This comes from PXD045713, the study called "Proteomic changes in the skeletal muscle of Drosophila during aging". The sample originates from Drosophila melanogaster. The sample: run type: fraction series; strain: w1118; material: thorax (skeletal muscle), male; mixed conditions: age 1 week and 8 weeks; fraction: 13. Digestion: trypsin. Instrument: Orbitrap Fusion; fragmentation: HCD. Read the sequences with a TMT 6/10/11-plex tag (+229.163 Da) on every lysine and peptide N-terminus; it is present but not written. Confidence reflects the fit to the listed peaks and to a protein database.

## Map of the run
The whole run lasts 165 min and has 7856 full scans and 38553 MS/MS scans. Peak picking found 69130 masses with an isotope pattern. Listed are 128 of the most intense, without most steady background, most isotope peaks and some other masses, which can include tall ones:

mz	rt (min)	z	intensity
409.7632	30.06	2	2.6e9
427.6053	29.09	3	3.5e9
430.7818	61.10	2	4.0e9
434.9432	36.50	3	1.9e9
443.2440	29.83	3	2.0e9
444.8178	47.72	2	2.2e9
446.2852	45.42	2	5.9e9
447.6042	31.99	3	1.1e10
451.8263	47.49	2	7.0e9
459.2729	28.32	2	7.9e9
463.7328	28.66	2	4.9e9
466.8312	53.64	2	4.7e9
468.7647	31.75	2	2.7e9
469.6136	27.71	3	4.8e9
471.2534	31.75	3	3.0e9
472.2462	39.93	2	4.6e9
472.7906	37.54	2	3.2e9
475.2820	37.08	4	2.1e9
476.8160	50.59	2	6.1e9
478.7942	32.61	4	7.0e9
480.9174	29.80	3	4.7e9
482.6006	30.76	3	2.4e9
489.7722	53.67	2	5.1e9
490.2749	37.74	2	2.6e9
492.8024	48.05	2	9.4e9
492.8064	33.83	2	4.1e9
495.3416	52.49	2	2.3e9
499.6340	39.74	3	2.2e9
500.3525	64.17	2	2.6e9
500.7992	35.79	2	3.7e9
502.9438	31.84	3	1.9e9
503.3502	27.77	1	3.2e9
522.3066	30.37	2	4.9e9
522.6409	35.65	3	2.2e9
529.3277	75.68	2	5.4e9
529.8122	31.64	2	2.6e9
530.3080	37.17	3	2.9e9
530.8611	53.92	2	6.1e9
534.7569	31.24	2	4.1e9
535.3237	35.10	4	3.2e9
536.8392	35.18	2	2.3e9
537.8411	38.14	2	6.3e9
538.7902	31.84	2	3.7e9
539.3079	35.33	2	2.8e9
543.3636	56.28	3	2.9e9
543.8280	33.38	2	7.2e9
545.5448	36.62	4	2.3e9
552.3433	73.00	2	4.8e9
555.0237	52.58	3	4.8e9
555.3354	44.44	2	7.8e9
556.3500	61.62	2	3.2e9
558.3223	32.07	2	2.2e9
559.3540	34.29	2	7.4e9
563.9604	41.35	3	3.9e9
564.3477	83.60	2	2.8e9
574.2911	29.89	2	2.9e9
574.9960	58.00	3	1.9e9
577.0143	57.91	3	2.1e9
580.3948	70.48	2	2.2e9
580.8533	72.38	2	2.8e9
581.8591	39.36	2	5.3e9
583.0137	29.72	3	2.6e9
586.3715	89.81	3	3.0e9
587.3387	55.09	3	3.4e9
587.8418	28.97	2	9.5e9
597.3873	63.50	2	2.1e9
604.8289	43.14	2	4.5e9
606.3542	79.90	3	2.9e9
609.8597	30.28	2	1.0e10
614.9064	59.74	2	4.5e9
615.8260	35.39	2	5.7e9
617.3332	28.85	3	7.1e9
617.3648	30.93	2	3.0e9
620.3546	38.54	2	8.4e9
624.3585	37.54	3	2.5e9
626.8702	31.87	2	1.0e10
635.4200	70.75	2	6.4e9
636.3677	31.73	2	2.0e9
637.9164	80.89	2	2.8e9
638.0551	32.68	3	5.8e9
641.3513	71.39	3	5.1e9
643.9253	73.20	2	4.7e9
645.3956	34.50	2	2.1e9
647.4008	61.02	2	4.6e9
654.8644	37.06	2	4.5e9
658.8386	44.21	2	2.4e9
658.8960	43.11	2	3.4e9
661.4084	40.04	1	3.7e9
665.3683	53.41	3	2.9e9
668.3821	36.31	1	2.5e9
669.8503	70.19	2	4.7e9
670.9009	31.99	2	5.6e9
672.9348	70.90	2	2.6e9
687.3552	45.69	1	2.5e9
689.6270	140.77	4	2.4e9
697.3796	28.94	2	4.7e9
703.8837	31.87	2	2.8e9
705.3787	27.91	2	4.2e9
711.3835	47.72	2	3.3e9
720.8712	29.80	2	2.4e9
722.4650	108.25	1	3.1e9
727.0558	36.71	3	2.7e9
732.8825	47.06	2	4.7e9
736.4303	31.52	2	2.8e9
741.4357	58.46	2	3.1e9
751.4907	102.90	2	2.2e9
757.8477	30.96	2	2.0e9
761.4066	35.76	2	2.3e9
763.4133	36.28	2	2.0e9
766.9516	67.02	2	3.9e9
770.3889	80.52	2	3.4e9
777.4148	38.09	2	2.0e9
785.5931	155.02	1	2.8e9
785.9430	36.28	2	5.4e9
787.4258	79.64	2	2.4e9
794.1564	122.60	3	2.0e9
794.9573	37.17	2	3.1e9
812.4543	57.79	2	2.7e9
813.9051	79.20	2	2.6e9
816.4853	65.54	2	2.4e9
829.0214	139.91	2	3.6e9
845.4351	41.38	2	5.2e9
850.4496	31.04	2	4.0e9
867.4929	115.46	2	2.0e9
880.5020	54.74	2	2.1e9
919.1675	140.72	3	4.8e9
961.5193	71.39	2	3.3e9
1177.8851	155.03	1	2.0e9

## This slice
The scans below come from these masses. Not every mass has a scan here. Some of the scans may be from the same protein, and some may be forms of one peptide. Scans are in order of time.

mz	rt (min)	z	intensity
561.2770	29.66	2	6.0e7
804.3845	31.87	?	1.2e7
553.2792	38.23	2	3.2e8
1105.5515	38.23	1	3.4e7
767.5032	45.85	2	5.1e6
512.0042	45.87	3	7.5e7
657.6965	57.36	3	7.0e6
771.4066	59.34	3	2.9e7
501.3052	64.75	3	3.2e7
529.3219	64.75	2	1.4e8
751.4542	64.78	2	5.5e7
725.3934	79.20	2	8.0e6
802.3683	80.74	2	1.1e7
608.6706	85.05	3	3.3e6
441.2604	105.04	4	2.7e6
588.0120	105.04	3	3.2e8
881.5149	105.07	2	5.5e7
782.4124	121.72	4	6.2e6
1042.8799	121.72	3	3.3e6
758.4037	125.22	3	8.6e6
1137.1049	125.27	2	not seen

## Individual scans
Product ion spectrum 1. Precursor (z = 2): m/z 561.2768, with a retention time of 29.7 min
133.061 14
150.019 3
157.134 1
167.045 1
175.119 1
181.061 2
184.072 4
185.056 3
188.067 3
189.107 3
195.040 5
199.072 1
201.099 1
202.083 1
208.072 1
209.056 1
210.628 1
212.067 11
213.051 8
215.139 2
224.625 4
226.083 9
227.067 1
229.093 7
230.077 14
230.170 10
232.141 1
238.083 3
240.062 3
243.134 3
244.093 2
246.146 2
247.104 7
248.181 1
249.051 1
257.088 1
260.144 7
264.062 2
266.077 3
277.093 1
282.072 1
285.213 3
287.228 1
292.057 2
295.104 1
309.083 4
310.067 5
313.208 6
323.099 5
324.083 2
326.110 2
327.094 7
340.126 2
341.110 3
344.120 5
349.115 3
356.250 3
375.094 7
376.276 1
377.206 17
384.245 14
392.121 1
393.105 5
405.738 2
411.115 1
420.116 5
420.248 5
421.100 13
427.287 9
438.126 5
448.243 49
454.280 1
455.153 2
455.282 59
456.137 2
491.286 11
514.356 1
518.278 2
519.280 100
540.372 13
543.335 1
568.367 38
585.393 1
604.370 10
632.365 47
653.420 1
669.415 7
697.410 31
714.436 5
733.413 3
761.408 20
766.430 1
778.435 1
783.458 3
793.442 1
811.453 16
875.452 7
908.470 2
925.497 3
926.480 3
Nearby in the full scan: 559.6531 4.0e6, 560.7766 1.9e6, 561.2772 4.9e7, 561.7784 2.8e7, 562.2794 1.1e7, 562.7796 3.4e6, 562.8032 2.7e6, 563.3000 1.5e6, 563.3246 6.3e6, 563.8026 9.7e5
Rank 1: M(+15.99)AAIENNN
Estimated confidence: secure, 99%
Source protein: Uroporphyrinogen-III synthase (Uros1, Q9W3B3)
Annotated peaks: 133.061 (y1+) | 215.139 (internal-IE-CO) | 226.083 (internal-EN-H2O) | 229.093 (y2-H2O+) | 230.077 (y2-NH3+) | 230.170 (tag ion) | 243.134 (internal-IE) | 244.093 (internal-EN) | 247.104 (y2+) | 344.120 (y3-NH3+) | 377.206 (b1+) | 384.245 (b2-CH4SO+) | 420.248 (a2+) | 448.243 (b2+) | 455.282 (b3-CH4SO+) | 491.286 (a3+) | 519.280 (b3+) | 568.367 (b4-CH4SO+) | 604.370 (a4+) | 632.365 (b4+) | 697.410 (b5-CH4SO+) | 733.413 (a5+) | 761.408 (b5+) | 811.453 (b6-CH4SO+) | 875.452 (b6+) | 925.497 (b7-CH4SO+)

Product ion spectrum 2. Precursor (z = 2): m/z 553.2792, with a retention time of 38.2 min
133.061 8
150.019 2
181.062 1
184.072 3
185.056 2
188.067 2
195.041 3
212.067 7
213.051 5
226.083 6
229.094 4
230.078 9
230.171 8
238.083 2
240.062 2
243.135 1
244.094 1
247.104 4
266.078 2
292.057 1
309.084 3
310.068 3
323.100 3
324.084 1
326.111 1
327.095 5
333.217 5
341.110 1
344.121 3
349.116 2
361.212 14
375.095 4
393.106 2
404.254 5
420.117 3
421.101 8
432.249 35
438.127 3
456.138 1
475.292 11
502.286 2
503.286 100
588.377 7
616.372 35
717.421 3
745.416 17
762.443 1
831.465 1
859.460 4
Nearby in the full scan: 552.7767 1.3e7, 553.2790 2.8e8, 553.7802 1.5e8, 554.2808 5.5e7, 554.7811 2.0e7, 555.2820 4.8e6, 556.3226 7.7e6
Relative to scan 1, the neutral mass is about 16.00 Da lighter. Shared peaks include that scan's y1+ and y2+. Shifted by that mass: scan 1's b1+ to 361.212, b2+ to 432.249, b3+ to 503.286, b4+ to 616.372, b5+ to 745.416.
Rank 1: MAAIENNN
Estimated confidence: secure, 99%
Source protein: Uroporphyrinogen-III synthase (Uros1, Q9W3B3)
Annotated peaks: 133.061 (y1+) | 226.083 (internal-EN-H2O) | 229.094 (y2-H2O+) | 230.078 (y2-NH3+) | 230.171 (tag ion) | 243.135 (internal-IE) | 244.094 (internal-EN) | 247.104 (y2+) | 333.217 (a1+) | 344.121 (y3-NH3+) | 361.212 (b1+) | 404.254 (a2+) | 432.249 (b2+) | 475.292 (a3+) | 503.286 (b3+) | 588.377 (a4+) | 616.372 (b4+) | 717.421 (a5+) | 745.416 (b5+) | 831.465 (a6+) | 859.460 (b6+)

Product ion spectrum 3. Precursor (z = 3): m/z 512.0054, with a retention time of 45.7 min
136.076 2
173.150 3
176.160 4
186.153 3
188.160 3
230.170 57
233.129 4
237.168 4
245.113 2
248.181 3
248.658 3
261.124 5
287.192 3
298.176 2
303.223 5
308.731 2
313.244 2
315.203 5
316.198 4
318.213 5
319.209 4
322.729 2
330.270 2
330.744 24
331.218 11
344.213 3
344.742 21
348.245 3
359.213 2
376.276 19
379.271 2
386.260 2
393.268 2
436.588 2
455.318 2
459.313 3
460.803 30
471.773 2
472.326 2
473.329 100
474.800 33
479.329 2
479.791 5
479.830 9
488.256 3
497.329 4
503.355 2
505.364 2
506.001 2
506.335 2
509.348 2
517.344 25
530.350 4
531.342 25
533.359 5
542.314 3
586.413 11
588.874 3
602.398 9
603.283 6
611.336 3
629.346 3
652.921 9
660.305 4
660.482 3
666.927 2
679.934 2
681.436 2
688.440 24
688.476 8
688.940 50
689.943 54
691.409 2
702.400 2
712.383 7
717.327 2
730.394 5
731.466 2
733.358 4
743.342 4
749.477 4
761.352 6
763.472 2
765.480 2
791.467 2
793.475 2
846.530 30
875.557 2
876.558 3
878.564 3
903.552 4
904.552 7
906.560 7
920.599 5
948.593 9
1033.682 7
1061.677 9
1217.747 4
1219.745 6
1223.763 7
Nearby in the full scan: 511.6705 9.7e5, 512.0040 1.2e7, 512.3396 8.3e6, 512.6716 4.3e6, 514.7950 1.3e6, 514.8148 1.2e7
Rank 1: TKPYLPK
Estimated confidence: secure, 99%
Source protein: Ubiquitin-like-conjugating enzyme ATG3 (Atg3, Q9VVS6)
Annotated peaks: 136.076 (imm. Y) | 230.170 (tag ion) | 237.168 (y2++) | 303.223 (a1+) | 331.218 (b1+) | 344.742 (b2++) | 376.276 (y1+) | 393.268 (b3++) | 455.318 (y2-H2O+) | 473.329 (y2+) | 474.800 (b4++) | 506.001 (parent-H2O+++) | 506.335 (parent-H2O+++ iso1) | 531.342 (b5++) | 586.413 (y3+) | 602.398 (y6++) | 660.482 (a2+) | 688.476 (b2+) | 731.466 (y4-H2O+) | 749.477 (y4+) | 846.530 (y5+) | 920.599 (a4+) | 948.593 (b4+) | 1033.682 (a5+) | 1061.677 (b5+)

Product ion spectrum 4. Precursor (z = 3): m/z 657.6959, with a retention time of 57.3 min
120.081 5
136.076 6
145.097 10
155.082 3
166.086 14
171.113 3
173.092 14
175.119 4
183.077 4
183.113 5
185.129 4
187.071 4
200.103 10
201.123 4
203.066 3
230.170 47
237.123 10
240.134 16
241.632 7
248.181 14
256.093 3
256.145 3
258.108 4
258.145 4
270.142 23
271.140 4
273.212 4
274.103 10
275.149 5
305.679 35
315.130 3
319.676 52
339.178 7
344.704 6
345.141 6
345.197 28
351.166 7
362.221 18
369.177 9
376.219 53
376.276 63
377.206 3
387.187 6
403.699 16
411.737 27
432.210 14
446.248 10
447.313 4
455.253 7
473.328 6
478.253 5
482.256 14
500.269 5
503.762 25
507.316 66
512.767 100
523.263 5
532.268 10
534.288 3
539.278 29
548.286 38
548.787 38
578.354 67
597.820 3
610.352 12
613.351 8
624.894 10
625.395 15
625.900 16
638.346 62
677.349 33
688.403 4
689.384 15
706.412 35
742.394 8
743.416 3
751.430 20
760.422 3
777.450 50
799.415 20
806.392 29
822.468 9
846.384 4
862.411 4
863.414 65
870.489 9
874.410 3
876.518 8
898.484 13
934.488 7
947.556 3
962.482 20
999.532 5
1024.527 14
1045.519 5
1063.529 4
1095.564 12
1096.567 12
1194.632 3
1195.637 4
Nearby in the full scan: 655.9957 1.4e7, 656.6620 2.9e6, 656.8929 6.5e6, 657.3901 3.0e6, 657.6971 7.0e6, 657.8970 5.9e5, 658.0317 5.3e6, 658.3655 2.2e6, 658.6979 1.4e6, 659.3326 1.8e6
Rank 1: DHGVIASDAVAQAMK
Estimated confidence: secure, 99%
Source protein: Protein-L-isoaspartate(D-aspartate) O-methyltransferase (Pcmt, Q27869)
Annotated peaks: 171.113 (internal-AV) | 185.129 (internal-IA) | 187.071 (internal-DA) | 200.103 (internal-AQ) | 203.066 (internal-SD) | 230.170 (tag ion) | 241.632 (b2++) | 256.093 (internal-ASD-H2O) | 270.142 (b3++) | 271.140 (internal-AQA) | 274.103 (internal-ASD) | 319.676 (b4++) | 345.141 (internal-ASDA) | 345.197 (b1+) | 376.219 (b5++) | 376.276 (y1+) | 387.187 (internal-IASD) | 411.737 (b6++) | 446.248 (b7-H2O++) | 455.253 (b7++) | 482.256 (b2+) | 503.762 (b8-H2O++) | 507.316 (y2+) | 512.767 (b8++) | 539.278 (b3+) | 548.286 (b9++) | 548.787 (b9++ iso1) | 578.354 (y3+) | 597.820 (b10++) | 610.352 (a4+) | 638.346 (b4+) | 688.403 (y4-H2O+) | 689.384 (y4-NH3+) | 706.412 (y4+) | 751.430 (b5+) | 760.422 (y5-NH3+) | 777.450 (y5+) | 822.468 (b6+) | 876.518 (y6+) | 947.556 (y7+) | 1024.527 (b8+) | 1095.564 (b9+) | 1096.567 (b9+ iso1) | 1194.632 (b10+) | 1195.637 (b10+ iso1)

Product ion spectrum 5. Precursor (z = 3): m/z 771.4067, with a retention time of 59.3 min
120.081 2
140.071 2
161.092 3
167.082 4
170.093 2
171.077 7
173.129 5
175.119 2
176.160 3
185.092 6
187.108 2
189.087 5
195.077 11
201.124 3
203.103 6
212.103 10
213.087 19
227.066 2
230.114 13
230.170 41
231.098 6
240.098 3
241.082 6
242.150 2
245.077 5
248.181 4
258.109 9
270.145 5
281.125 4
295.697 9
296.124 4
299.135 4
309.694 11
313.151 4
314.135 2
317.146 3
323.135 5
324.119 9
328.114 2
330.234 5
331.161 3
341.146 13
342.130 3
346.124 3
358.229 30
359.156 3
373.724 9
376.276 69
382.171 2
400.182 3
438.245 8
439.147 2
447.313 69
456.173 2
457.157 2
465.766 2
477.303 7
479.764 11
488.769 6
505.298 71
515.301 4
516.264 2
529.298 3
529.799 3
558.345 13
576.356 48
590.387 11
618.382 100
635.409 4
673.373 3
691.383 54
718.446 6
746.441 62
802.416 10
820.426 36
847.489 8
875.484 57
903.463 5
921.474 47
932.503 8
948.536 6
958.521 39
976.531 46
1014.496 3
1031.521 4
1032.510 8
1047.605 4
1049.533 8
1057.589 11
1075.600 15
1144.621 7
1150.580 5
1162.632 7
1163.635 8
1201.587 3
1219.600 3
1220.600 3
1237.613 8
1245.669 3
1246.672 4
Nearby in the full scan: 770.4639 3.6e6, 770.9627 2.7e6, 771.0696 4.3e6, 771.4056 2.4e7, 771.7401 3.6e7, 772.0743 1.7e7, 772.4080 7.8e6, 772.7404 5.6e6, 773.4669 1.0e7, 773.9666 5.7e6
Rank 1: QFIQETVSTQTEDEAK
Estimated confidence: secure, 99%
Source protein: non-specific serine/threonine protein kinase (Tcs5, Q9VRJ6)
Annotated peaks: 120.081 (imm. F) | 161.092 (internal-ST-CO) | 171.077 (internal-ST-H2O) | 173.129 (internal-TV-CO) | 187.108 (internal-VS) | 189.087 (internal-ST) | 201.124 (internal-TV) | 203.103 (internal-ET-CO) | 212.103 (internal-TQ-H2O) | 213.087 (internal-ET-H2O) | 227.066 (internal-ED-H2O) | 230.114 (internal-TQ) | 230.170 (tag ion) | 231.098 (internal-ET) | 240.098 (internal-QE-H2O) | 242.150 (internal-IQ) | 245.077 (internal-ED) | 258.109 (internal-QE) | 299.135 (internal-STQ-H2O) | 313.151 (internal-TQT-H2O) | 317.146 (internal-STQ) | 328.114 (internal-TED-H2O) | 330.234 (a1+) | 331.161 (internal-TQT) | 341.146 (internal-QET-H2O) | 346.124 (internal-TED) | 358.229 (b1+) | 359.156 (internal-QET) | 376.276 (y1+) | 447.313 (y2+) | 477.303 (a2+) | 505.298 (b2+) | 516.264 (y7-H2O++) | 558.345 (y3-H2O+) | 576.356 (y3+) | 590.387 (a3+) | 618.382 (b3+) | 673.373 (y4-H2O+) | 691.383 (y4+) | 718.446 (a4+) | 746.441 (b4+) | 802.416 (y5-H2O+) | 820.426 (y5+) | 847.489 (a5+) | 875.484 (b5+) | 903.463 (y6-H2O+) | 921.474 (y6+) | 948.536 (a6+) | 958.521 (b6-H2O+) | 976.531 (b6+) | 1031.521 (y7-H2O+) | 1032.510 (y7-NH3+) | 1047.605 (a7+) | 1049.533 (y7+) | 1057.589 (b7-H2O+) | 1075.600 (b7+) | 1144.621 (b8-H2O+) | 1150.580 (y8+) | 1162.632 (b8+) | 1163.635 (b8+ iso1) | 1219.600 (y9-H2O+) | 1220.600 (y9-H2O+ iso1) | 1237.613 (y9+) | 1245.669 (b9-H2O+) | 1246.672 (b9-H2O+ iso1)

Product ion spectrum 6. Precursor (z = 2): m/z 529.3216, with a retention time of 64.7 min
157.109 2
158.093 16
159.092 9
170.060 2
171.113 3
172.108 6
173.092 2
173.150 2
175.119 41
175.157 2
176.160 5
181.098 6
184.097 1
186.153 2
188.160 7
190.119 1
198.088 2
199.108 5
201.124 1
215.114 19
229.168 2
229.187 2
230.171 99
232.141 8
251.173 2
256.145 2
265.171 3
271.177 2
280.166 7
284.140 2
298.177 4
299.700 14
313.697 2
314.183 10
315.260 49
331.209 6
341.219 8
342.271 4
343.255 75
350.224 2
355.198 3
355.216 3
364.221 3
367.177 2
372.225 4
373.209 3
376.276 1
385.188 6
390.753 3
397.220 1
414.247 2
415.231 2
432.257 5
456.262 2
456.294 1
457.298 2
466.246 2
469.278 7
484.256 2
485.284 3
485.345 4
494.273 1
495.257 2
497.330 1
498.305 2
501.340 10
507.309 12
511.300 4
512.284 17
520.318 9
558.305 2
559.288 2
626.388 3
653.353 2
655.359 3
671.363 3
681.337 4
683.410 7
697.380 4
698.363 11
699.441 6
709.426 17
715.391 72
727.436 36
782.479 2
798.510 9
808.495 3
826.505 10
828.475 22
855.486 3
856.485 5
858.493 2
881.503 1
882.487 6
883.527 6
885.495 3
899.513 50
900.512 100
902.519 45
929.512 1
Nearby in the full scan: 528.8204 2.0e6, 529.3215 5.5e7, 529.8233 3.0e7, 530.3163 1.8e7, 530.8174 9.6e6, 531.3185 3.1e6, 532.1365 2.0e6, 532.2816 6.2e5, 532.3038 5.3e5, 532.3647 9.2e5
Rank 1: IWPTVGR
Estimated confidence: probable, 95%
Source protein: Glycine cleavage system P protein (Gldc, Q9VH09)
Annotated peaks: 157.109 (y1-H2O+) | 158.093 (y1-NH3+) | 159.092 (imm. W) | 171.113 (internal-PT-CO) | 175.119 (y1+) | 181.098 (internal-PT-H2O) | 199.108 (internal-PT) | 201.124 (internal-TV) | 215.114 (y2-NH3+) | 230.171 (tag ion) | 232.141 (y2+) | 256.145 (internal-WP-CO) | 280.166 (internal-PTV-H2O) | 284.140 (internal-WP) | 298.177 (internal-PTV) | 314.183 (y3-NH3+) | 315.260 (a1+) | 331.209 (y3+) | 343.255 (b1+) | 355.198 (internal-PTVG) | 367.177 (internal-WPT-H2O) | 385.188 (internal-WPT) | 414.247 (y4-H2O+) | 415.231 (y4-NH3+) | 432.257 (y4+) | 484.256 (internal-WPTV) | 501.340 (a2+) | 511.300 (y5-H2O+) | 512.284 (y5-NH3+) | 520.318 (parent-H2O++) | 626.388 (b3+) | 697.380 (y6-H2O+) | 698.363 (y6-NH3+) | 699.441 (a4+) | 709.426 (b4-H2O+) | 715.391 (y6+) | 727.436 (b4+) | 798.510 (a5+) | 808.495 (b5-H2O+) | 826.505 (b5+) | 883.527 (b6+)

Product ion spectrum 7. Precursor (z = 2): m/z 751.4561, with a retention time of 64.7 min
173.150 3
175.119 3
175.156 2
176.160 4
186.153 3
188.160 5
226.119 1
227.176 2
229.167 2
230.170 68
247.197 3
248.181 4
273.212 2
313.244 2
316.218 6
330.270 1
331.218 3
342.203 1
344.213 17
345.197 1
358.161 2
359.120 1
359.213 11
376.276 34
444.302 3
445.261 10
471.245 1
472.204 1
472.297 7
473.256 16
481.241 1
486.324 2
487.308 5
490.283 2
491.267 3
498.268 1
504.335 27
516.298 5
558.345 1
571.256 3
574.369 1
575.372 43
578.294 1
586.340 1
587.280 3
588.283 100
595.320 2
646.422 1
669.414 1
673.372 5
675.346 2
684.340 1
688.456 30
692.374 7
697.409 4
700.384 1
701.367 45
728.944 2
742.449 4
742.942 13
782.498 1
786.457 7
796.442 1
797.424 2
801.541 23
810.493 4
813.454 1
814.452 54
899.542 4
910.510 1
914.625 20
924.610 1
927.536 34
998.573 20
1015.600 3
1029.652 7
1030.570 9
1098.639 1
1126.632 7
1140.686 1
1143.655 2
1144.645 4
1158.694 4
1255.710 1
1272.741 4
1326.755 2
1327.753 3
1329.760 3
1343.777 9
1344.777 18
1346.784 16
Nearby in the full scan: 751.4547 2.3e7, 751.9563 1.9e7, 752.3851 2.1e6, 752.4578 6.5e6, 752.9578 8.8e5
Rank 1: NEDILLAQK
Estimated confidence: secure, 99%
Source protein: GH19849p (Dmel\CG6656, Q9VD68)
Annotated peaks: 227.176 (internal-IL) | 230.170 (tag ion) | 316.218 (a1+) | 342.203 (internal-DIL) | 344.213 (b1+) | 358.161 (internal-EDI) | 376.276 (y1+) | 445.261 (a2+) | 471.245 (internal-EDIL) | 473.256 (b2+) | 486.324 (y2-H2O+) | 487.308 (y2-NH3+) | 504.335 (y2+) | 558.345 (y3-NH3+) | 571.256 (b3-NH3+) | 575.372 (y3+) | 588.283 (b3+) | 673.372 (a4+) | 684.340 (b4-NH3+) | 688.456 (y4+) | 701.367 (b4+) | 742.449 (parent-H2O++) | 742.942 (parent-NH3++) | 786.457 (a5+) | 796.442 (b5-H2O+) | 797.424 (b5-NH3+) | 801.541 (y5+) | 814.452 (b5+) | 899.542 (a6+) | 910.510 (b6-NH3+) | 914.625 (y6+) | 927.536 (b6+) | 998.573 (b7+) | 1029.652 (y7+) | 1098.639 (a8+) | 1126.632 (b8+) | 1140.686 (y8-H2O+) | 1158.694 (y8+)
Looks chimeric with: EIPQLPPPPER, 2+, precursor 751.43. Ions: 175.119 (y1+) | 472.297 (b2+) | 498.268 (y4+) | 595.320 (y5+) | 692.374 (y6+) | 697.409 (b4+) | 810.493 (b5+) | 1030.570 (y9+) | 1143.655 (y10+) | 1327.753 (b10+)

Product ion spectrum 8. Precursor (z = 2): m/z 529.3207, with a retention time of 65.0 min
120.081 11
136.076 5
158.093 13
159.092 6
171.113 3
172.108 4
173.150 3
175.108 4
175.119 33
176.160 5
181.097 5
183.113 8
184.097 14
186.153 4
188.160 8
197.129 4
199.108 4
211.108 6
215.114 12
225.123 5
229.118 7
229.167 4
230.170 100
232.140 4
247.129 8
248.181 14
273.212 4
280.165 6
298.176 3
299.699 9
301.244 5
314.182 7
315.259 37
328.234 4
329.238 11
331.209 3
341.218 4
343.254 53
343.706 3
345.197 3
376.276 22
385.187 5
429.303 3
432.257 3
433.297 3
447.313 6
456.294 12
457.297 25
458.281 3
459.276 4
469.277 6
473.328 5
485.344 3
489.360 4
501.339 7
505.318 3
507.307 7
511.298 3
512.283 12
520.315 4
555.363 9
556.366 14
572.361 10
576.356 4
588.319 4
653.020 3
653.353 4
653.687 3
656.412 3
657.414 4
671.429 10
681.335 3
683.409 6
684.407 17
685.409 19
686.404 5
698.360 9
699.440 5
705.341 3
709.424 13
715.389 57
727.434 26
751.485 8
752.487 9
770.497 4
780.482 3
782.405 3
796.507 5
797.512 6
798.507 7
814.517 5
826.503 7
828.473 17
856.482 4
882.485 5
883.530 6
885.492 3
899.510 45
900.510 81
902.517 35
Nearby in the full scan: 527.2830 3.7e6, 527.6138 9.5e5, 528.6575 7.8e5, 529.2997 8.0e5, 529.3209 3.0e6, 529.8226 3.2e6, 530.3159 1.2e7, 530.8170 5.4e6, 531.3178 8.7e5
The same precursor as scan 6 and at about the same time. The peaks in common include that scan's b4+, b5+, b6+, y1+, y2+, y3+, y4+ and y6+.
Rank 1: IWPTVGR
Estimated confidence: probable, 95%
Source protein: Glycine cleavage system P protein (Gldc, Q9VH09)
Annotated peaks: 158.093 (y1-NH3+) | 159.092 (imm. W) | 175.119 (y1+) | 215.114 (y2-NH3+) | 230.170 (tag ion) | 232.140 (y2+) | 280.165 (internal-PTV-H2O) | 298.176 (internal-PTV) | 314.182 (y3-NH3+) | 315.259 (a1+) | 331.209 (y3+) | 343.254 (b1+) | 385.187 (internal-WPT) | 432.257 (y4+) | 501.339 (a2+) | 511.298 (y5-H2O+) | 512.283 (y5-NH3+) | 520.315 (parent-H2O++) | 698.360 (y6-NH3+) | 699.440 (a4+) | 709.424 (b4-H2O+) | 715.389 (y6+) | 727.434 (b4+) | 798.507 (a5+) | 826.503 (b5+) | 883.530 (b6+)

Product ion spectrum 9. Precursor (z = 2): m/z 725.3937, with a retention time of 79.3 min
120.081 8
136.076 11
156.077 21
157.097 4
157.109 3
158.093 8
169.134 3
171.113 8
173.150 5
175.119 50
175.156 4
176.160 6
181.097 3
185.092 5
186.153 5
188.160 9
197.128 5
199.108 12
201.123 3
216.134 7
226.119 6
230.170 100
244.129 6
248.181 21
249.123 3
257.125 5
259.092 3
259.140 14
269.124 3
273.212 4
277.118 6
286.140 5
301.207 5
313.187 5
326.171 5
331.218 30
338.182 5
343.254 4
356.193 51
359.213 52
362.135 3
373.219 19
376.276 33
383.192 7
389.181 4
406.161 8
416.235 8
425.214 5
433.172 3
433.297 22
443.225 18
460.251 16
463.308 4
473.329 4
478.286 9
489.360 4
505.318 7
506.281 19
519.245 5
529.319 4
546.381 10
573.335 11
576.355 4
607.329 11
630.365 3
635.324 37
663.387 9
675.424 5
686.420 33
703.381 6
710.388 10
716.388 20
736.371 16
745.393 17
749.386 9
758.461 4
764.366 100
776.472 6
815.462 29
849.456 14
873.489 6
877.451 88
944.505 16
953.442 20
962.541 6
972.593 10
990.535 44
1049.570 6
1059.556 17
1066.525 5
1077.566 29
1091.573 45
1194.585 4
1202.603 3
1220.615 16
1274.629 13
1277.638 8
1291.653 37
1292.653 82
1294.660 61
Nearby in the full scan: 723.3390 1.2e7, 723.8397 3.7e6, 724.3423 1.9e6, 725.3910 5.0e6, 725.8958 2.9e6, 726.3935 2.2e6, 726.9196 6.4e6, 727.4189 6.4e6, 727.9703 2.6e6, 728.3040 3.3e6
Rank 1: EFEELLSPTR
Estimated confidence: secure, 99%
Source protein: BcDNA.LD22910 (Usp1, Q8I077)
Annotated peaks: 120.081 (imm. F) | 157.097 (internal-SP-CO) | 157.109 (y1-H2O+) | 158.093 (y1-NH3+) | 171.113 (internal-PT-CO) | 175.119 (y1+) | 181.097 (internal-PT-H2O) | 185.092 (internal-SP) | 199.108 (internal-PT) | 201.123 (internal-LS) | 230.170 (tag ion) | 249.123 (internal-FE-CO) | 259.092 (internal-EE) | 259.140 (y2-NH3+) | 277.118 (internal-FE) | 286.140 (internal-SPT) | 331.218 (a1+) | 356.193 (y3-NH3+) | 359.213 (b1+) | 373.219 (y3+) | 406.161 (internal-FEE) | 443.225 (y4-NH3+) | 460.251 (y4+) | 478.286 (a2+) | 506.281 (b2+) | 519.245 (internal-FEEL) | 573.335 (y5+) | 607.329 (a3+) | 635.324 (b3+) | 686.420 (y6+) | 716.388 (parent-H2O++) | 736.371 (a4+) | 764.366 (b4+) | 815.462 (y7+) | 849.456 (a5+) | 877.451 (b5+) | 944.505 (y8+) | 962.541 (a6+) | 990.535 (b6+) | 1049.570 (a7+) | 1059.556 (b7-H2O+) | 1077.566 (b7+) | 1091.573 (y9+)

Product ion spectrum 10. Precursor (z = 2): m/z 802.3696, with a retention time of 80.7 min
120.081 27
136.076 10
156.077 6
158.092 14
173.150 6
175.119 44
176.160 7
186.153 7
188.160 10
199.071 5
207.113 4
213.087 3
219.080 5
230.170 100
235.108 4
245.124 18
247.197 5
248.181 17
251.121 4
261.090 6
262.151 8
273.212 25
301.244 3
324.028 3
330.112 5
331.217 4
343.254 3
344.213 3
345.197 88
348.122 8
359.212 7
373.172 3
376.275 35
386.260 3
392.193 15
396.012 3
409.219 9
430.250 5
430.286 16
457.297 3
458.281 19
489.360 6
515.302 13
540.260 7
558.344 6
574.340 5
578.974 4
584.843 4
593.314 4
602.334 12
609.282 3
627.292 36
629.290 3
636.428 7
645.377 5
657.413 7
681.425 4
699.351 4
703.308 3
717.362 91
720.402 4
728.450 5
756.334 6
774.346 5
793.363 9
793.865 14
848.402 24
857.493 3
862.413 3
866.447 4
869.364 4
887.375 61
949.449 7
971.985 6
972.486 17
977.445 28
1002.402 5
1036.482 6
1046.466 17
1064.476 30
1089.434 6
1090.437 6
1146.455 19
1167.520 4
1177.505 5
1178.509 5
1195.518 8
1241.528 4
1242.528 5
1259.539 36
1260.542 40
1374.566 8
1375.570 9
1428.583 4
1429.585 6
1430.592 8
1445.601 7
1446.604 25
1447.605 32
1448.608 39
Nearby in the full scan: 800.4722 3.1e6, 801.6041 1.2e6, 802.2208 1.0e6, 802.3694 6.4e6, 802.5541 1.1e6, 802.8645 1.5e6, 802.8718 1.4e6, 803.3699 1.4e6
Rank 1: DLGSDMESMFSR
Estimated confidence: secure, 99%
Source protein: Nuak family kinase, isoform M (Nuak, A0A6H2EG35)
Annotated peaks: 120.081 (imm. F) | 158.092 (y1-NH3+) | 175.119 (y1+) | 207.113 (internal-FS-CO) | 219.080 (internal-SM) | 230.170 (tag ion) | 235.108 (internal-FS) | 245.124 (y2-NH3+) | 261.090 (internal-ME) | 262.151 (y2+) | 330.112 (internal-MES-H2O) | 345.197 (b1+) | 348.122 (internal-MES) | 373.172 (internal-LGSD) | 392.193 (y3-NH3+) | 409.219 (y3+) | 430.286 (a2+) | 458.281 (b2+) | 515.302 (b3+) | 540.260 (y4+) | 574.340 (a4+) | 602.334 (b4+) | 609.282 (y5-H2O+) | 627.292 (y5+) | 699.351 (b5-H2O+) | 717.362 (b5+) | 756.334 (y6+) | 793.363 (parent-H2O++) | 793.865 (parent-H2O++ iso1) | 848.402 (b6+) | 869.364 (y7-H2O+) | 887.375 (y7+) | 949.449 (a7+) | 977.445 (b7+) | 1002.402 (y8+) | 1036.482 (a8+) | 1046.466 (b8-H2O+) | 1064.476 (b8+) | 1089.434 (y9+) | 1090.437 (y9+ iso1) | 1146.455 (y10+) | 1167.520 (a9+) | 1177.505 (b9-H2O+) | 1178.509 (b9-H2O+ iso1) | 1195.518 (b9+) | 1241.528 (y11-H2O+) | 1242.528 (y11-H2O+ iso1) | 1259.539 (y11+) | 1260.542 (y11+ iso1)

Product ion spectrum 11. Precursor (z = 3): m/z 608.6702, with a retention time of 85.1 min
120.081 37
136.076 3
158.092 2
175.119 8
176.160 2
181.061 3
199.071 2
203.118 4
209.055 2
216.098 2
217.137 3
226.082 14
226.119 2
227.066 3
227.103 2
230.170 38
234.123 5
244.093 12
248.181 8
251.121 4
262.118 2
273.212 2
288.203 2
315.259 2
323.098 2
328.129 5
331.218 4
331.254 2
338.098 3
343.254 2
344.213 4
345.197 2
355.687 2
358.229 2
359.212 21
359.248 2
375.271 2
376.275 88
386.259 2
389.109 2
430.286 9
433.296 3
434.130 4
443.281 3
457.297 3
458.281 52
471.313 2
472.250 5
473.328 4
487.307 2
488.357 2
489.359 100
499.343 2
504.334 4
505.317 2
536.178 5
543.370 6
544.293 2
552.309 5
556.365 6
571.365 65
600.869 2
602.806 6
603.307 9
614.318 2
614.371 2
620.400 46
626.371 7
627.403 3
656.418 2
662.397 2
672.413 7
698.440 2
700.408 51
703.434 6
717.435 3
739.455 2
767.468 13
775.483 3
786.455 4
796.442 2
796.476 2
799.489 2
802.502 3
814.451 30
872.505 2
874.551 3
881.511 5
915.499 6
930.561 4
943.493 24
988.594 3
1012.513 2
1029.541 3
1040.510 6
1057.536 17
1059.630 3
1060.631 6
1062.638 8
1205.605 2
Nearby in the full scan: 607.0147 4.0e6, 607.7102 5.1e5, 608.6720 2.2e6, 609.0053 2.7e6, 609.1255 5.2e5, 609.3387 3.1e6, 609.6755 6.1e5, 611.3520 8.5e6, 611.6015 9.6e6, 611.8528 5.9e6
Rank 1: EVIENENFMLK
Estimated confidence: secure, 99%
Source protein: Dilute class unconventional myosin, isoform C (didum, A1Z6Z8)
Annotated peaks: 120.081 (imm. F) | 216.098 (internal-EN-CO) | 226.082 (internal-EN-H2O) | 230.170 (tag ion) | 234.123 (internal-NF-CO) | 244.093 (internal-EN) | 262.118 (internal-NF) | 331.218 (a1+) | 359.212 (b1+) | 359.248 (y1-NH3+) | 376.275 (y1+) | 430.286 (a2+) | 458.281 (b2+) | 489.359 (y2+) | 543.370 (a3+) | 571.365 (b3+) | 620.400 (y3+) | 672.413 (a4+) | 700.408 (b4+) | 767.468 (y4+) | 786.455 (a5+) | 796.442 (b5-H2O+) | 814.451 (b5+) | 881.511 (y5+) | 915.499 (a6+) | 943.493 (b6+) | 1029.541 (a7+) | 1040.510 (b7-NH3+) | 1057.536 (b7+)

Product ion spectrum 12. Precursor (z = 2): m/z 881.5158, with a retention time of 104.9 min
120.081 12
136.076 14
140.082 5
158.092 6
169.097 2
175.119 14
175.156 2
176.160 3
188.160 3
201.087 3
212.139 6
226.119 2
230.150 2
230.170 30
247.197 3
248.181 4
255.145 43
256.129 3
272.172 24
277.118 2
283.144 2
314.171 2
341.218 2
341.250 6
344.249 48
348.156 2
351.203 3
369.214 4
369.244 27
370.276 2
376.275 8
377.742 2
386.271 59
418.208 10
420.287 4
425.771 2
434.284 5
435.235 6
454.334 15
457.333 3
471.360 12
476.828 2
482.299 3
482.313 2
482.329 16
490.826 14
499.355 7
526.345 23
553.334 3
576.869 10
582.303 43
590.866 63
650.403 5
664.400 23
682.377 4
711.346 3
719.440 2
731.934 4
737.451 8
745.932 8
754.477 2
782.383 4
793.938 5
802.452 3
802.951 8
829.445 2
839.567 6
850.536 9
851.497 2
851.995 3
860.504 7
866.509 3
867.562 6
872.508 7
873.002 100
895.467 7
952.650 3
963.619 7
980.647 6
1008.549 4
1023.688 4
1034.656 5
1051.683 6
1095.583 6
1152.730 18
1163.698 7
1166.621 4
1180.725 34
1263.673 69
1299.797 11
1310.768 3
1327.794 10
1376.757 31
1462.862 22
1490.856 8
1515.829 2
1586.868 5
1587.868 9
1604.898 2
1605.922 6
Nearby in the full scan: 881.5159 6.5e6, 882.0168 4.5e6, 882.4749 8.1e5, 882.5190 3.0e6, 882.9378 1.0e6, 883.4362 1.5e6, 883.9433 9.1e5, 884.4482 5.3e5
Rank 1: RIPASILAEFYPR
Estimated confidence: secure, 99%
Source protein: V-type proton ATPase subunit B (Vha55, P31409)
Annotated peaks: 120.081 (imm. F) | 136.076 (imm. Y) | 158.092 (y1-NH3+) | 169.097 (internal-PA) | 175.119 (y1+) | 201.087 (internal-AE) | 230.170 (tag ion) | 255.145 (y2-NH3+) | 256.129 (internal-PAS) | 272.172 (y2+) | 277.118 (internal-EF) | 314.171 (internal-LAE) | 348.156 (internal-AEF) | 369.214 (internal-IPAS) | 386.271 (b1+) | 418.208 (y3-NH3+) | 425.771 (b6-NH3++) | 434.284 (b6++) | 435.235 (y3+) | 471.360 (a2+) | 482.299 (internal-PASIL) | 482.313 (b7-NH3++) | 482.329 (b2-NH3+) | 490.826 (b7++) | 499.355 (b2+) | 526.345 (b8++) | 553.334 (internal-PASILA) | 582.303 (y4+) | 590.866 (b9++) | 664.400 (b10++) | 711.346 (y5+) | 737.451 (b5-NH3+) | 745.932 (b11++) | 754.477 (b5+) | 782.383 (y6+) | 839.567 (a6+) | 850.536 (b6-NH3+) | 867.562 (b6+) | 872.508 (parent-H2O++) | 873.002 (parent-NH3++) | 895.467 (y7+) | 952.650 (a7+) | 963.619 (b7-NH3+) | 980.647 (b7+) | 1008.549 (y8+) | 1023.688 (a8+) | 1034.656 (b8-NH3+) | 1051.683 (b8+) | 1095.583 (y9+) | 1152.730 (a9+) | 1163.698 (b9-NH3+) | 1166.621 (y10+) | 1180.725 (b9+) | 1263.673 (y11+) | 1299.797 (a10+) | 1310.768 (b10-NH3+) | 1327.794 (b10+) | 1376.757 (y12+) | 1462.862 (a11+) | 1490.856 (b11+)

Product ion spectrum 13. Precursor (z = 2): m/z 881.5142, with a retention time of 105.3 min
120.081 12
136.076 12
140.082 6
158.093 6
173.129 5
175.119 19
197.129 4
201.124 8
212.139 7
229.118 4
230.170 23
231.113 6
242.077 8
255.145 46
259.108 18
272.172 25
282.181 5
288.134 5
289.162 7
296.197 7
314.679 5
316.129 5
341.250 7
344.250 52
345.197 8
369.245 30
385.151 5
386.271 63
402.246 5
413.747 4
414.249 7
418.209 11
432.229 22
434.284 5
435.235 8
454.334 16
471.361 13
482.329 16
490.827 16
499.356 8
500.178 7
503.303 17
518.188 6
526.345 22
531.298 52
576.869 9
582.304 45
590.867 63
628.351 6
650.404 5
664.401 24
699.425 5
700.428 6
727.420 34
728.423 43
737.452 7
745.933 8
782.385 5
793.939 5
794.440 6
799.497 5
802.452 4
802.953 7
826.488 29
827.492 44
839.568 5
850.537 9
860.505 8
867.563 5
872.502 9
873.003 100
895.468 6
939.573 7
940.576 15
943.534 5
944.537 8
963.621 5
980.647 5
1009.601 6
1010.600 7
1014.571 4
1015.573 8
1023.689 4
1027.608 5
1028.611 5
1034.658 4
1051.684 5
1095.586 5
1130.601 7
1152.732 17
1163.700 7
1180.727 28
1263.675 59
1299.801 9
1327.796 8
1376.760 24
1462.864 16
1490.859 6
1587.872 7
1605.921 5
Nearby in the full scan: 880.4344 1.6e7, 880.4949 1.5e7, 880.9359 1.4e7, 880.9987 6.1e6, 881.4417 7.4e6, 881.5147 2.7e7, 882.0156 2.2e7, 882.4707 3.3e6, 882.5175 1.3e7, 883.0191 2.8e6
Same precursor as scan 12 and at about the same time. The peaks in common include scan 12's y2+, y3+, y4+, y6+, y7+, y9+, y11+ and y12+.
Rank 1: RIPASILAEFYPR
Estimated confidence: secure, 99%
Source protein: V-type proton ATPase subunit B (Vha55, P31409)
Annotated peaks: 120.081 (imm. F) | 136.076 (imm. Y) | 158.093 (y1-NH3+) | 173.129 (internal-SI-CO) | 175.119 (y1+) | 201.124 (internal-SI) | 230.170 (tag ion) | 255.145 (y2-NH3+) | 272.172 (y2+) | 282.181 (internal-IPA) | 386.271 (b1+) | 418.209 (y3-NH3+) | 434.284 (b6++) | 435.235 (y3+) | 471.361 (a2+) | 482.329 (b2-NH3+) | 490.827 (b7++) | 499.356 (b2+) | 526.345 (b8++) | 582.304 (y4+) | 590.867 (b9++) | 664.401 (b10++) | 737.452 (b5-NH3+) | 745.933 (b11++) | 782.385 (y6+) | 839.568 (a6+) | 850.537 (b6-NH3+) | 867.563 (b6+) | 872.502 (parent-H2O++) | 873.003 (parent-NH3++) | 895.468 (y7+) | 963.621 (b7-NH3+) | 980.647 (b7+) | 1023.689 (a8+) | 1034.658 (b8-NH3+) | 1051.684 (b8+) | 1095.586 (y9+) | 1152.732 (a9+) | 1163.700 (b9-NH3+) | 1180.727 (b9+) | 1263.675 (y11+) | 1299.801 (a10+) | 1327.796 (b10+) | 1376.760 (y12+) | 1462.864 (a11+) | 1490.859 (b11+)

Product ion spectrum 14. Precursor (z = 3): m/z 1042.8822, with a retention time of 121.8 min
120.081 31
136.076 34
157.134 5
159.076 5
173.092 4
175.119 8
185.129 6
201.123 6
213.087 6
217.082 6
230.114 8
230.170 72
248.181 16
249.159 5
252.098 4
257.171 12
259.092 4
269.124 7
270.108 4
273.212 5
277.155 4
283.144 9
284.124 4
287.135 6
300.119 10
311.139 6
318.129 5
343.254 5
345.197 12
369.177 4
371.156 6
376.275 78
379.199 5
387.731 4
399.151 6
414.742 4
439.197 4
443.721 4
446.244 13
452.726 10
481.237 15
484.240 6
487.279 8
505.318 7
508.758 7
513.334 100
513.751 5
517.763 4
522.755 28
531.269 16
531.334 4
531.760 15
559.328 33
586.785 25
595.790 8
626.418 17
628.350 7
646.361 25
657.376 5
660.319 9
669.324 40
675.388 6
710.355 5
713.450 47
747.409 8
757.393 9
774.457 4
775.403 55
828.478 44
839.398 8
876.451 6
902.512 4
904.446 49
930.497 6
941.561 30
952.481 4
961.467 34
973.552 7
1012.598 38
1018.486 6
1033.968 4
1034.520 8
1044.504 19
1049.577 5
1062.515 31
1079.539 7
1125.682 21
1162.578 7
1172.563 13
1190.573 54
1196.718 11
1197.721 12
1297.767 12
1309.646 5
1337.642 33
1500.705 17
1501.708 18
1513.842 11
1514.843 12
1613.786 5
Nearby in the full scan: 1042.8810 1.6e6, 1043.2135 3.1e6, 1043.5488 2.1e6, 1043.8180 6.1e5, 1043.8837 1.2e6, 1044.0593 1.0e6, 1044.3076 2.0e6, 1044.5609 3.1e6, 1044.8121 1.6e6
Rank 1: DTLSEEGTQFYISETALAIDSIHK
Estimated confidence: secure, 99%
Source protein: Serine/threonine-protein kinase tricornered (trc, Q9NBK5)
Annotated peaks: 120.081 (imm. F) | 136.076 (imm. Y) | 157.134 (internal-AL-CO) | 159.076 (internal-GT) | 173.092 (internal-TA) | 185.129 (internal-AL) | 201.123 (internal-LS) | 217.082 (internal-SE) | 230.114 (internal-TQ) | 230.170 (tag ion) | 249.159 (internal-YI-CO) | 257.171 (y2++) | 259.092 (internal-EE) | 269.124 (internal-GTQ-H2O) | 277.155 (internal-YI) | 283.144 (internal-FY-CO) | 287.135 (internal-GTQ) | 300.119 (internal-SET-H2O) | 311.139 (internal-FY) | 318.129 (internal-SET) | 345.197 (b1+) | 376.275 (y1+) | 414.742 (y5++) | 439.197 (internal-QFY) | 446.244 (b2+) | 513.334 (y2+) | 531.334 (a3+) | 559.328 (b3+) | 626.418 (y3+) | 628.350 (b4-H2O+) | 646.361 (b4+) | 713.450 (y4+) | 747.409 (a5+) | 757.393 (b5-H2O+) | 775.403 (b5+) | 828.478 (y5+) | 876.451 (a6+) | 904.446 (b6+) | 941.561 (y6+) | 961.467 (b7+) | 1012.598 (y7+) | 1034.520 (a8+) | 1044.504 (b8-H2O+) | 1062.515 (b8+) | 1125.682 (y8+) | 1162.578 (a9+) | 1172.563 (b9-H2O+) | 1190.573 (b9+) | 1196.718 (y9+) | 1197.721 (y9+ iso1) | 1297.767 (y10+) | 1309.646 (a10+) | 1337.642 (b10+) | 1500.705 (b11+) | 1501.708 (b11+ iso1) | 1513.842 (y12+) | 1514.843 (y12+ iso1) | 1613.786 (b12+)

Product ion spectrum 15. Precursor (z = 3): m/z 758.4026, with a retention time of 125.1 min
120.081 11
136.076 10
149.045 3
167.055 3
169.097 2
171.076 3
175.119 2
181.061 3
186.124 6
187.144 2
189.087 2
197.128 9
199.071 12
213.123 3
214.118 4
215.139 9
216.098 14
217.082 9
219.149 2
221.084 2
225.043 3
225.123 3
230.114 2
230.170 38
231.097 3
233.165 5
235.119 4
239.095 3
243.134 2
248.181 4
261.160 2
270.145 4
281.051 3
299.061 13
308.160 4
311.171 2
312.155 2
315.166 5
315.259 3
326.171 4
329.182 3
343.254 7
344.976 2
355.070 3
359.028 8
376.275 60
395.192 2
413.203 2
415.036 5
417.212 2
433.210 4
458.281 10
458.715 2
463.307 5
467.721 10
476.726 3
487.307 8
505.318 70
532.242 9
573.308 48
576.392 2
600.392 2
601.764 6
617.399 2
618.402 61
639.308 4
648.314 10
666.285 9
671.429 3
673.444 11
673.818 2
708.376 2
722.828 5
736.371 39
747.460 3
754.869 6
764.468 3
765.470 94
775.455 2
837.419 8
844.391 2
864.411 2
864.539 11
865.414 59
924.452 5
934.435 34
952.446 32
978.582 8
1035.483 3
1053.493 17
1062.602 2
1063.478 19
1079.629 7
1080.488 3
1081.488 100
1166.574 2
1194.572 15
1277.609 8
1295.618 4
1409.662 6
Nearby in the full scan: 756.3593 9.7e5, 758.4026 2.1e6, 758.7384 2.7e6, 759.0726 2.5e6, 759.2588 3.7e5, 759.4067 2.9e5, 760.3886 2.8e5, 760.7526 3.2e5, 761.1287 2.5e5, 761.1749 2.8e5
Rank 1: LDDYESEITNVFLEK
Estimated confidence: secure, 99%
Source protein: Dilute class unconventional myosin, isoform C (didum, A1Z6Z8)
Annotated peaks: 120.081 (imm. F) | 136.076 (imm. Y) | 186.124 (internal-NV-CO) | 187.144 (internal-IT-CO) | 189.087 (internal-ES-CO) | 197.128 (internal-IT-H2O) | 199.071 (internal-ES-H2O) | 214.118 (internal-NV) | 215.139 (internal-IT) | 216.098 (internal-TN) | 217.082 (internal-ES) | 225.123 (internal-EI-H2O) | 230.170 (tag ion) | 233.165 (internal-FL-CO) | 243.134 (internal-EI) | 261.160 (internal-FL) | 311.171 (internal-ITN-H2O) | 315.166 (internal-TNV) | 315.259 (a1+) | 329.182 (internal-ITN) | 343.254 (b1+) | 376.275 (y1+) | 458.281 (b2+) | 487.307 (y2-H2O+) | 505.318 (y2+) | 573.308 (b3+) | 600.392 (y3-H2O+) | 618.402 (y3+) | 708.376 (a4+) | 736.371 (b4+) | 747.460 (y4-H2O+) | 765.470 (y4+) | 837.419 (a5+) | 864.539 (y5+) | 865.414 (b5+) | 924.452 (a6+) | 934.435 (b6-H2O+) | 952.446 (b6+) | 978.582 (y6+) | 1053.493 (a7+) | 1062.602 (y7-NH3+) | 1063.478 (b7-H2O+) | 1079.629 (y7+) | 1081.488 (b7+) | 1166.574 (a8+) | 1194.572 (b8+) | 1277.609 (b9-H2O+) | 1295.618 (b9+) | 1409.662 (b10+)

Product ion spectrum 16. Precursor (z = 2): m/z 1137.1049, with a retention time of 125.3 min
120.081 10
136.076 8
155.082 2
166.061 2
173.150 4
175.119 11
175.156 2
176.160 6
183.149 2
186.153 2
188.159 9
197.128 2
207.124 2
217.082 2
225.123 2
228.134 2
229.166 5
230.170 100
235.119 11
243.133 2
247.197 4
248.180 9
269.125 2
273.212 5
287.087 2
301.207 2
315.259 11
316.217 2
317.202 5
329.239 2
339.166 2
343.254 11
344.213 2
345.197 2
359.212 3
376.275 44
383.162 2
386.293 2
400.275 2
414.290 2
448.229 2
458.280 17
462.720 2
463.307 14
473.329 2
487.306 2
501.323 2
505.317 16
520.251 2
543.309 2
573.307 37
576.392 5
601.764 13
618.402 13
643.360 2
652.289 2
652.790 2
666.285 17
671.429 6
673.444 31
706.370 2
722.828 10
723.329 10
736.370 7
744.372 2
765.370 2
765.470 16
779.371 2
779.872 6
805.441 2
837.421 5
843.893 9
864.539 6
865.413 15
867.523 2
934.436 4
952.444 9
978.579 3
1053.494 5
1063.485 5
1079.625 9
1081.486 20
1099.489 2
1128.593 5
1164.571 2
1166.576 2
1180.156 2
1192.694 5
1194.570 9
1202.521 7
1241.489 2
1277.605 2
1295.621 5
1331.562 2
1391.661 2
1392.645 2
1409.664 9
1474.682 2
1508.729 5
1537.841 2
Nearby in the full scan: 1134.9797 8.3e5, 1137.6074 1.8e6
The same neutral mass as scan 15, at another charge and at about the same time. Shared peaks include that scan's b10+, y1+, y2+, y3+, y4+, y5+, y6+ and y7+.
Rank 1: LDDYESEITNVFLEK
Estimated confidence: secure, 99%
Source protein: Dilute class unconventional myosin, isoform C (didum, A1Z6Z8)
Annotated peaks: 120.081 (imm. F) | 136.076 (imm. Y) | 217.082 (internal-ES) | 225.123 (internal-EI-H2O) | 230.170 (tag ion) | 243.133 (internal-EI) | 315.259 (a1+) | 343.254 (b1+) | 376.275 (y1+) | 458.280 (b2+) | 487.306 (y2-H2O+) | 505.317 (y2+) | 573.307 (b3+) | 618.402 (y3+) | 736.370 (b4+) | 765.470 (y4+) | 837.421 (a5+) | 864.539 (y5+) | 865.413 (b5+) | 934.436 (b6-H2O+) | 952.444 (b6+) | 978.579 (y6+) | 1053.494 (a7+) | 1063.485 (b7-H2O+) | 1079.625 (y7+) | 1081.486 (b7+) | 1128.593 (parent-NH3++) | 1166.576 (a8+) | 1194.570 (b8+) | 1277.605 (b9-H2O+) | 1295.621 (b9+) | 1391.661 (b10-H2O+) | 1392.645 (b10-NH3+) | 1409.664 (b10+) | 1508.729 (b11+) | 1537.841 (y11+)

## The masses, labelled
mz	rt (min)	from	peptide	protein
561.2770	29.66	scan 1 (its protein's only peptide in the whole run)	M(+15.99)AAIENNN	Uros1 (rests on one peptide)
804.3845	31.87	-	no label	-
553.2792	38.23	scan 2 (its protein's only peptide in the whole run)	MAAIENNN	Uros1 (rests on one peptide)
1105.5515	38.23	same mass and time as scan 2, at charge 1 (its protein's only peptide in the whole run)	MAAIENNN	Uros1 (rests on one peptide)
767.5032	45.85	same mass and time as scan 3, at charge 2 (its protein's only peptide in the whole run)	TKPYLPK	Atg3 (rests on one peptide)
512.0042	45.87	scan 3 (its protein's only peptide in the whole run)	TKPYLPK	Atg3 (rests on one peptide)
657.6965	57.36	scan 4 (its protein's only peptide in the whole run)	DHGVIASDAVAQAMK	Pcmt (rests on one peptide)
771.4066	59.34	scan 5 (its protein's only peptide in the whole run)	QFIQETVSTQTEDEAK	Tcs5 (rests on one peptide)
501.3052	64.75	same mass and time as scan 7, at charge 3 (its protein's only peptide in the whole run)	NEDILLAQK	GH19849p (Q9VD68) (rests on one peptide)
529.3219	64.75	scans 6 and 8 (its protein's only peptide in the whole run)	IWPTVGR	Gldc (rests on one peptide)
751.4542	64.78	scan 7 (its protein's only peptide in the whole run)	NEDILLAQK	GH19849p (Q9VD68) (rests on one peptide)
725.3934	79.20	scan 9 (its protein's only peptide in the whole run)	EFEELLSPTR	Usp1 (rests on one peptide)
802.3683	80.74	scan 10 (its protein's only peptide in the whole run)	DLGSDMESMFSR	Nuak (rests on one peptide)
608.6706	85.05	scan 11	EVIENENFMLK	didum
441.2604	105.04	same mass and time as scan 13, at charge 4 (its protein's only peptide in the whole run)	RIPASILAEFYPR	Vha55 (rests on one peptide)
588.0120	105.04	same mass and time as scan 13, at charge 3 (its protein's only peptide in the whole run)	RIPASILAEFYPR	Vha55 (rests on one peptide)
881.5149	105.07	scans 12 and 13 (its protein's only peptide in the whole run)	RIPASILAEFYPR	Vha55 (rests on one peptide)
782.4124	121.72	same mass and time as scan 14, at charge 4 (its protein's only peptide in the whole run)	DTLSEEGTQFYISETALAIDSIHK	trc (rests on one peptide)
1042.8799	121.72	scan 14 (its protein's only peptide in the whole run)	DTLSEEGTQFYISETALAIDSIHK	trc (rests on one peptide)
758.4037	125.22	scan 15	LDDYESEITNVFLEK	didum
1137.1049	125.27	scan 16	LDDYESEITNVFLEK	didum

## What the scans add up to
- Scans 11, 15 and 16: 2 peptides of Dilute class unconventional myosin, isoform C (didum, A1Z6Z8). These scans cover residues 1088-1098 and 1729-1743 of its 1800 residues.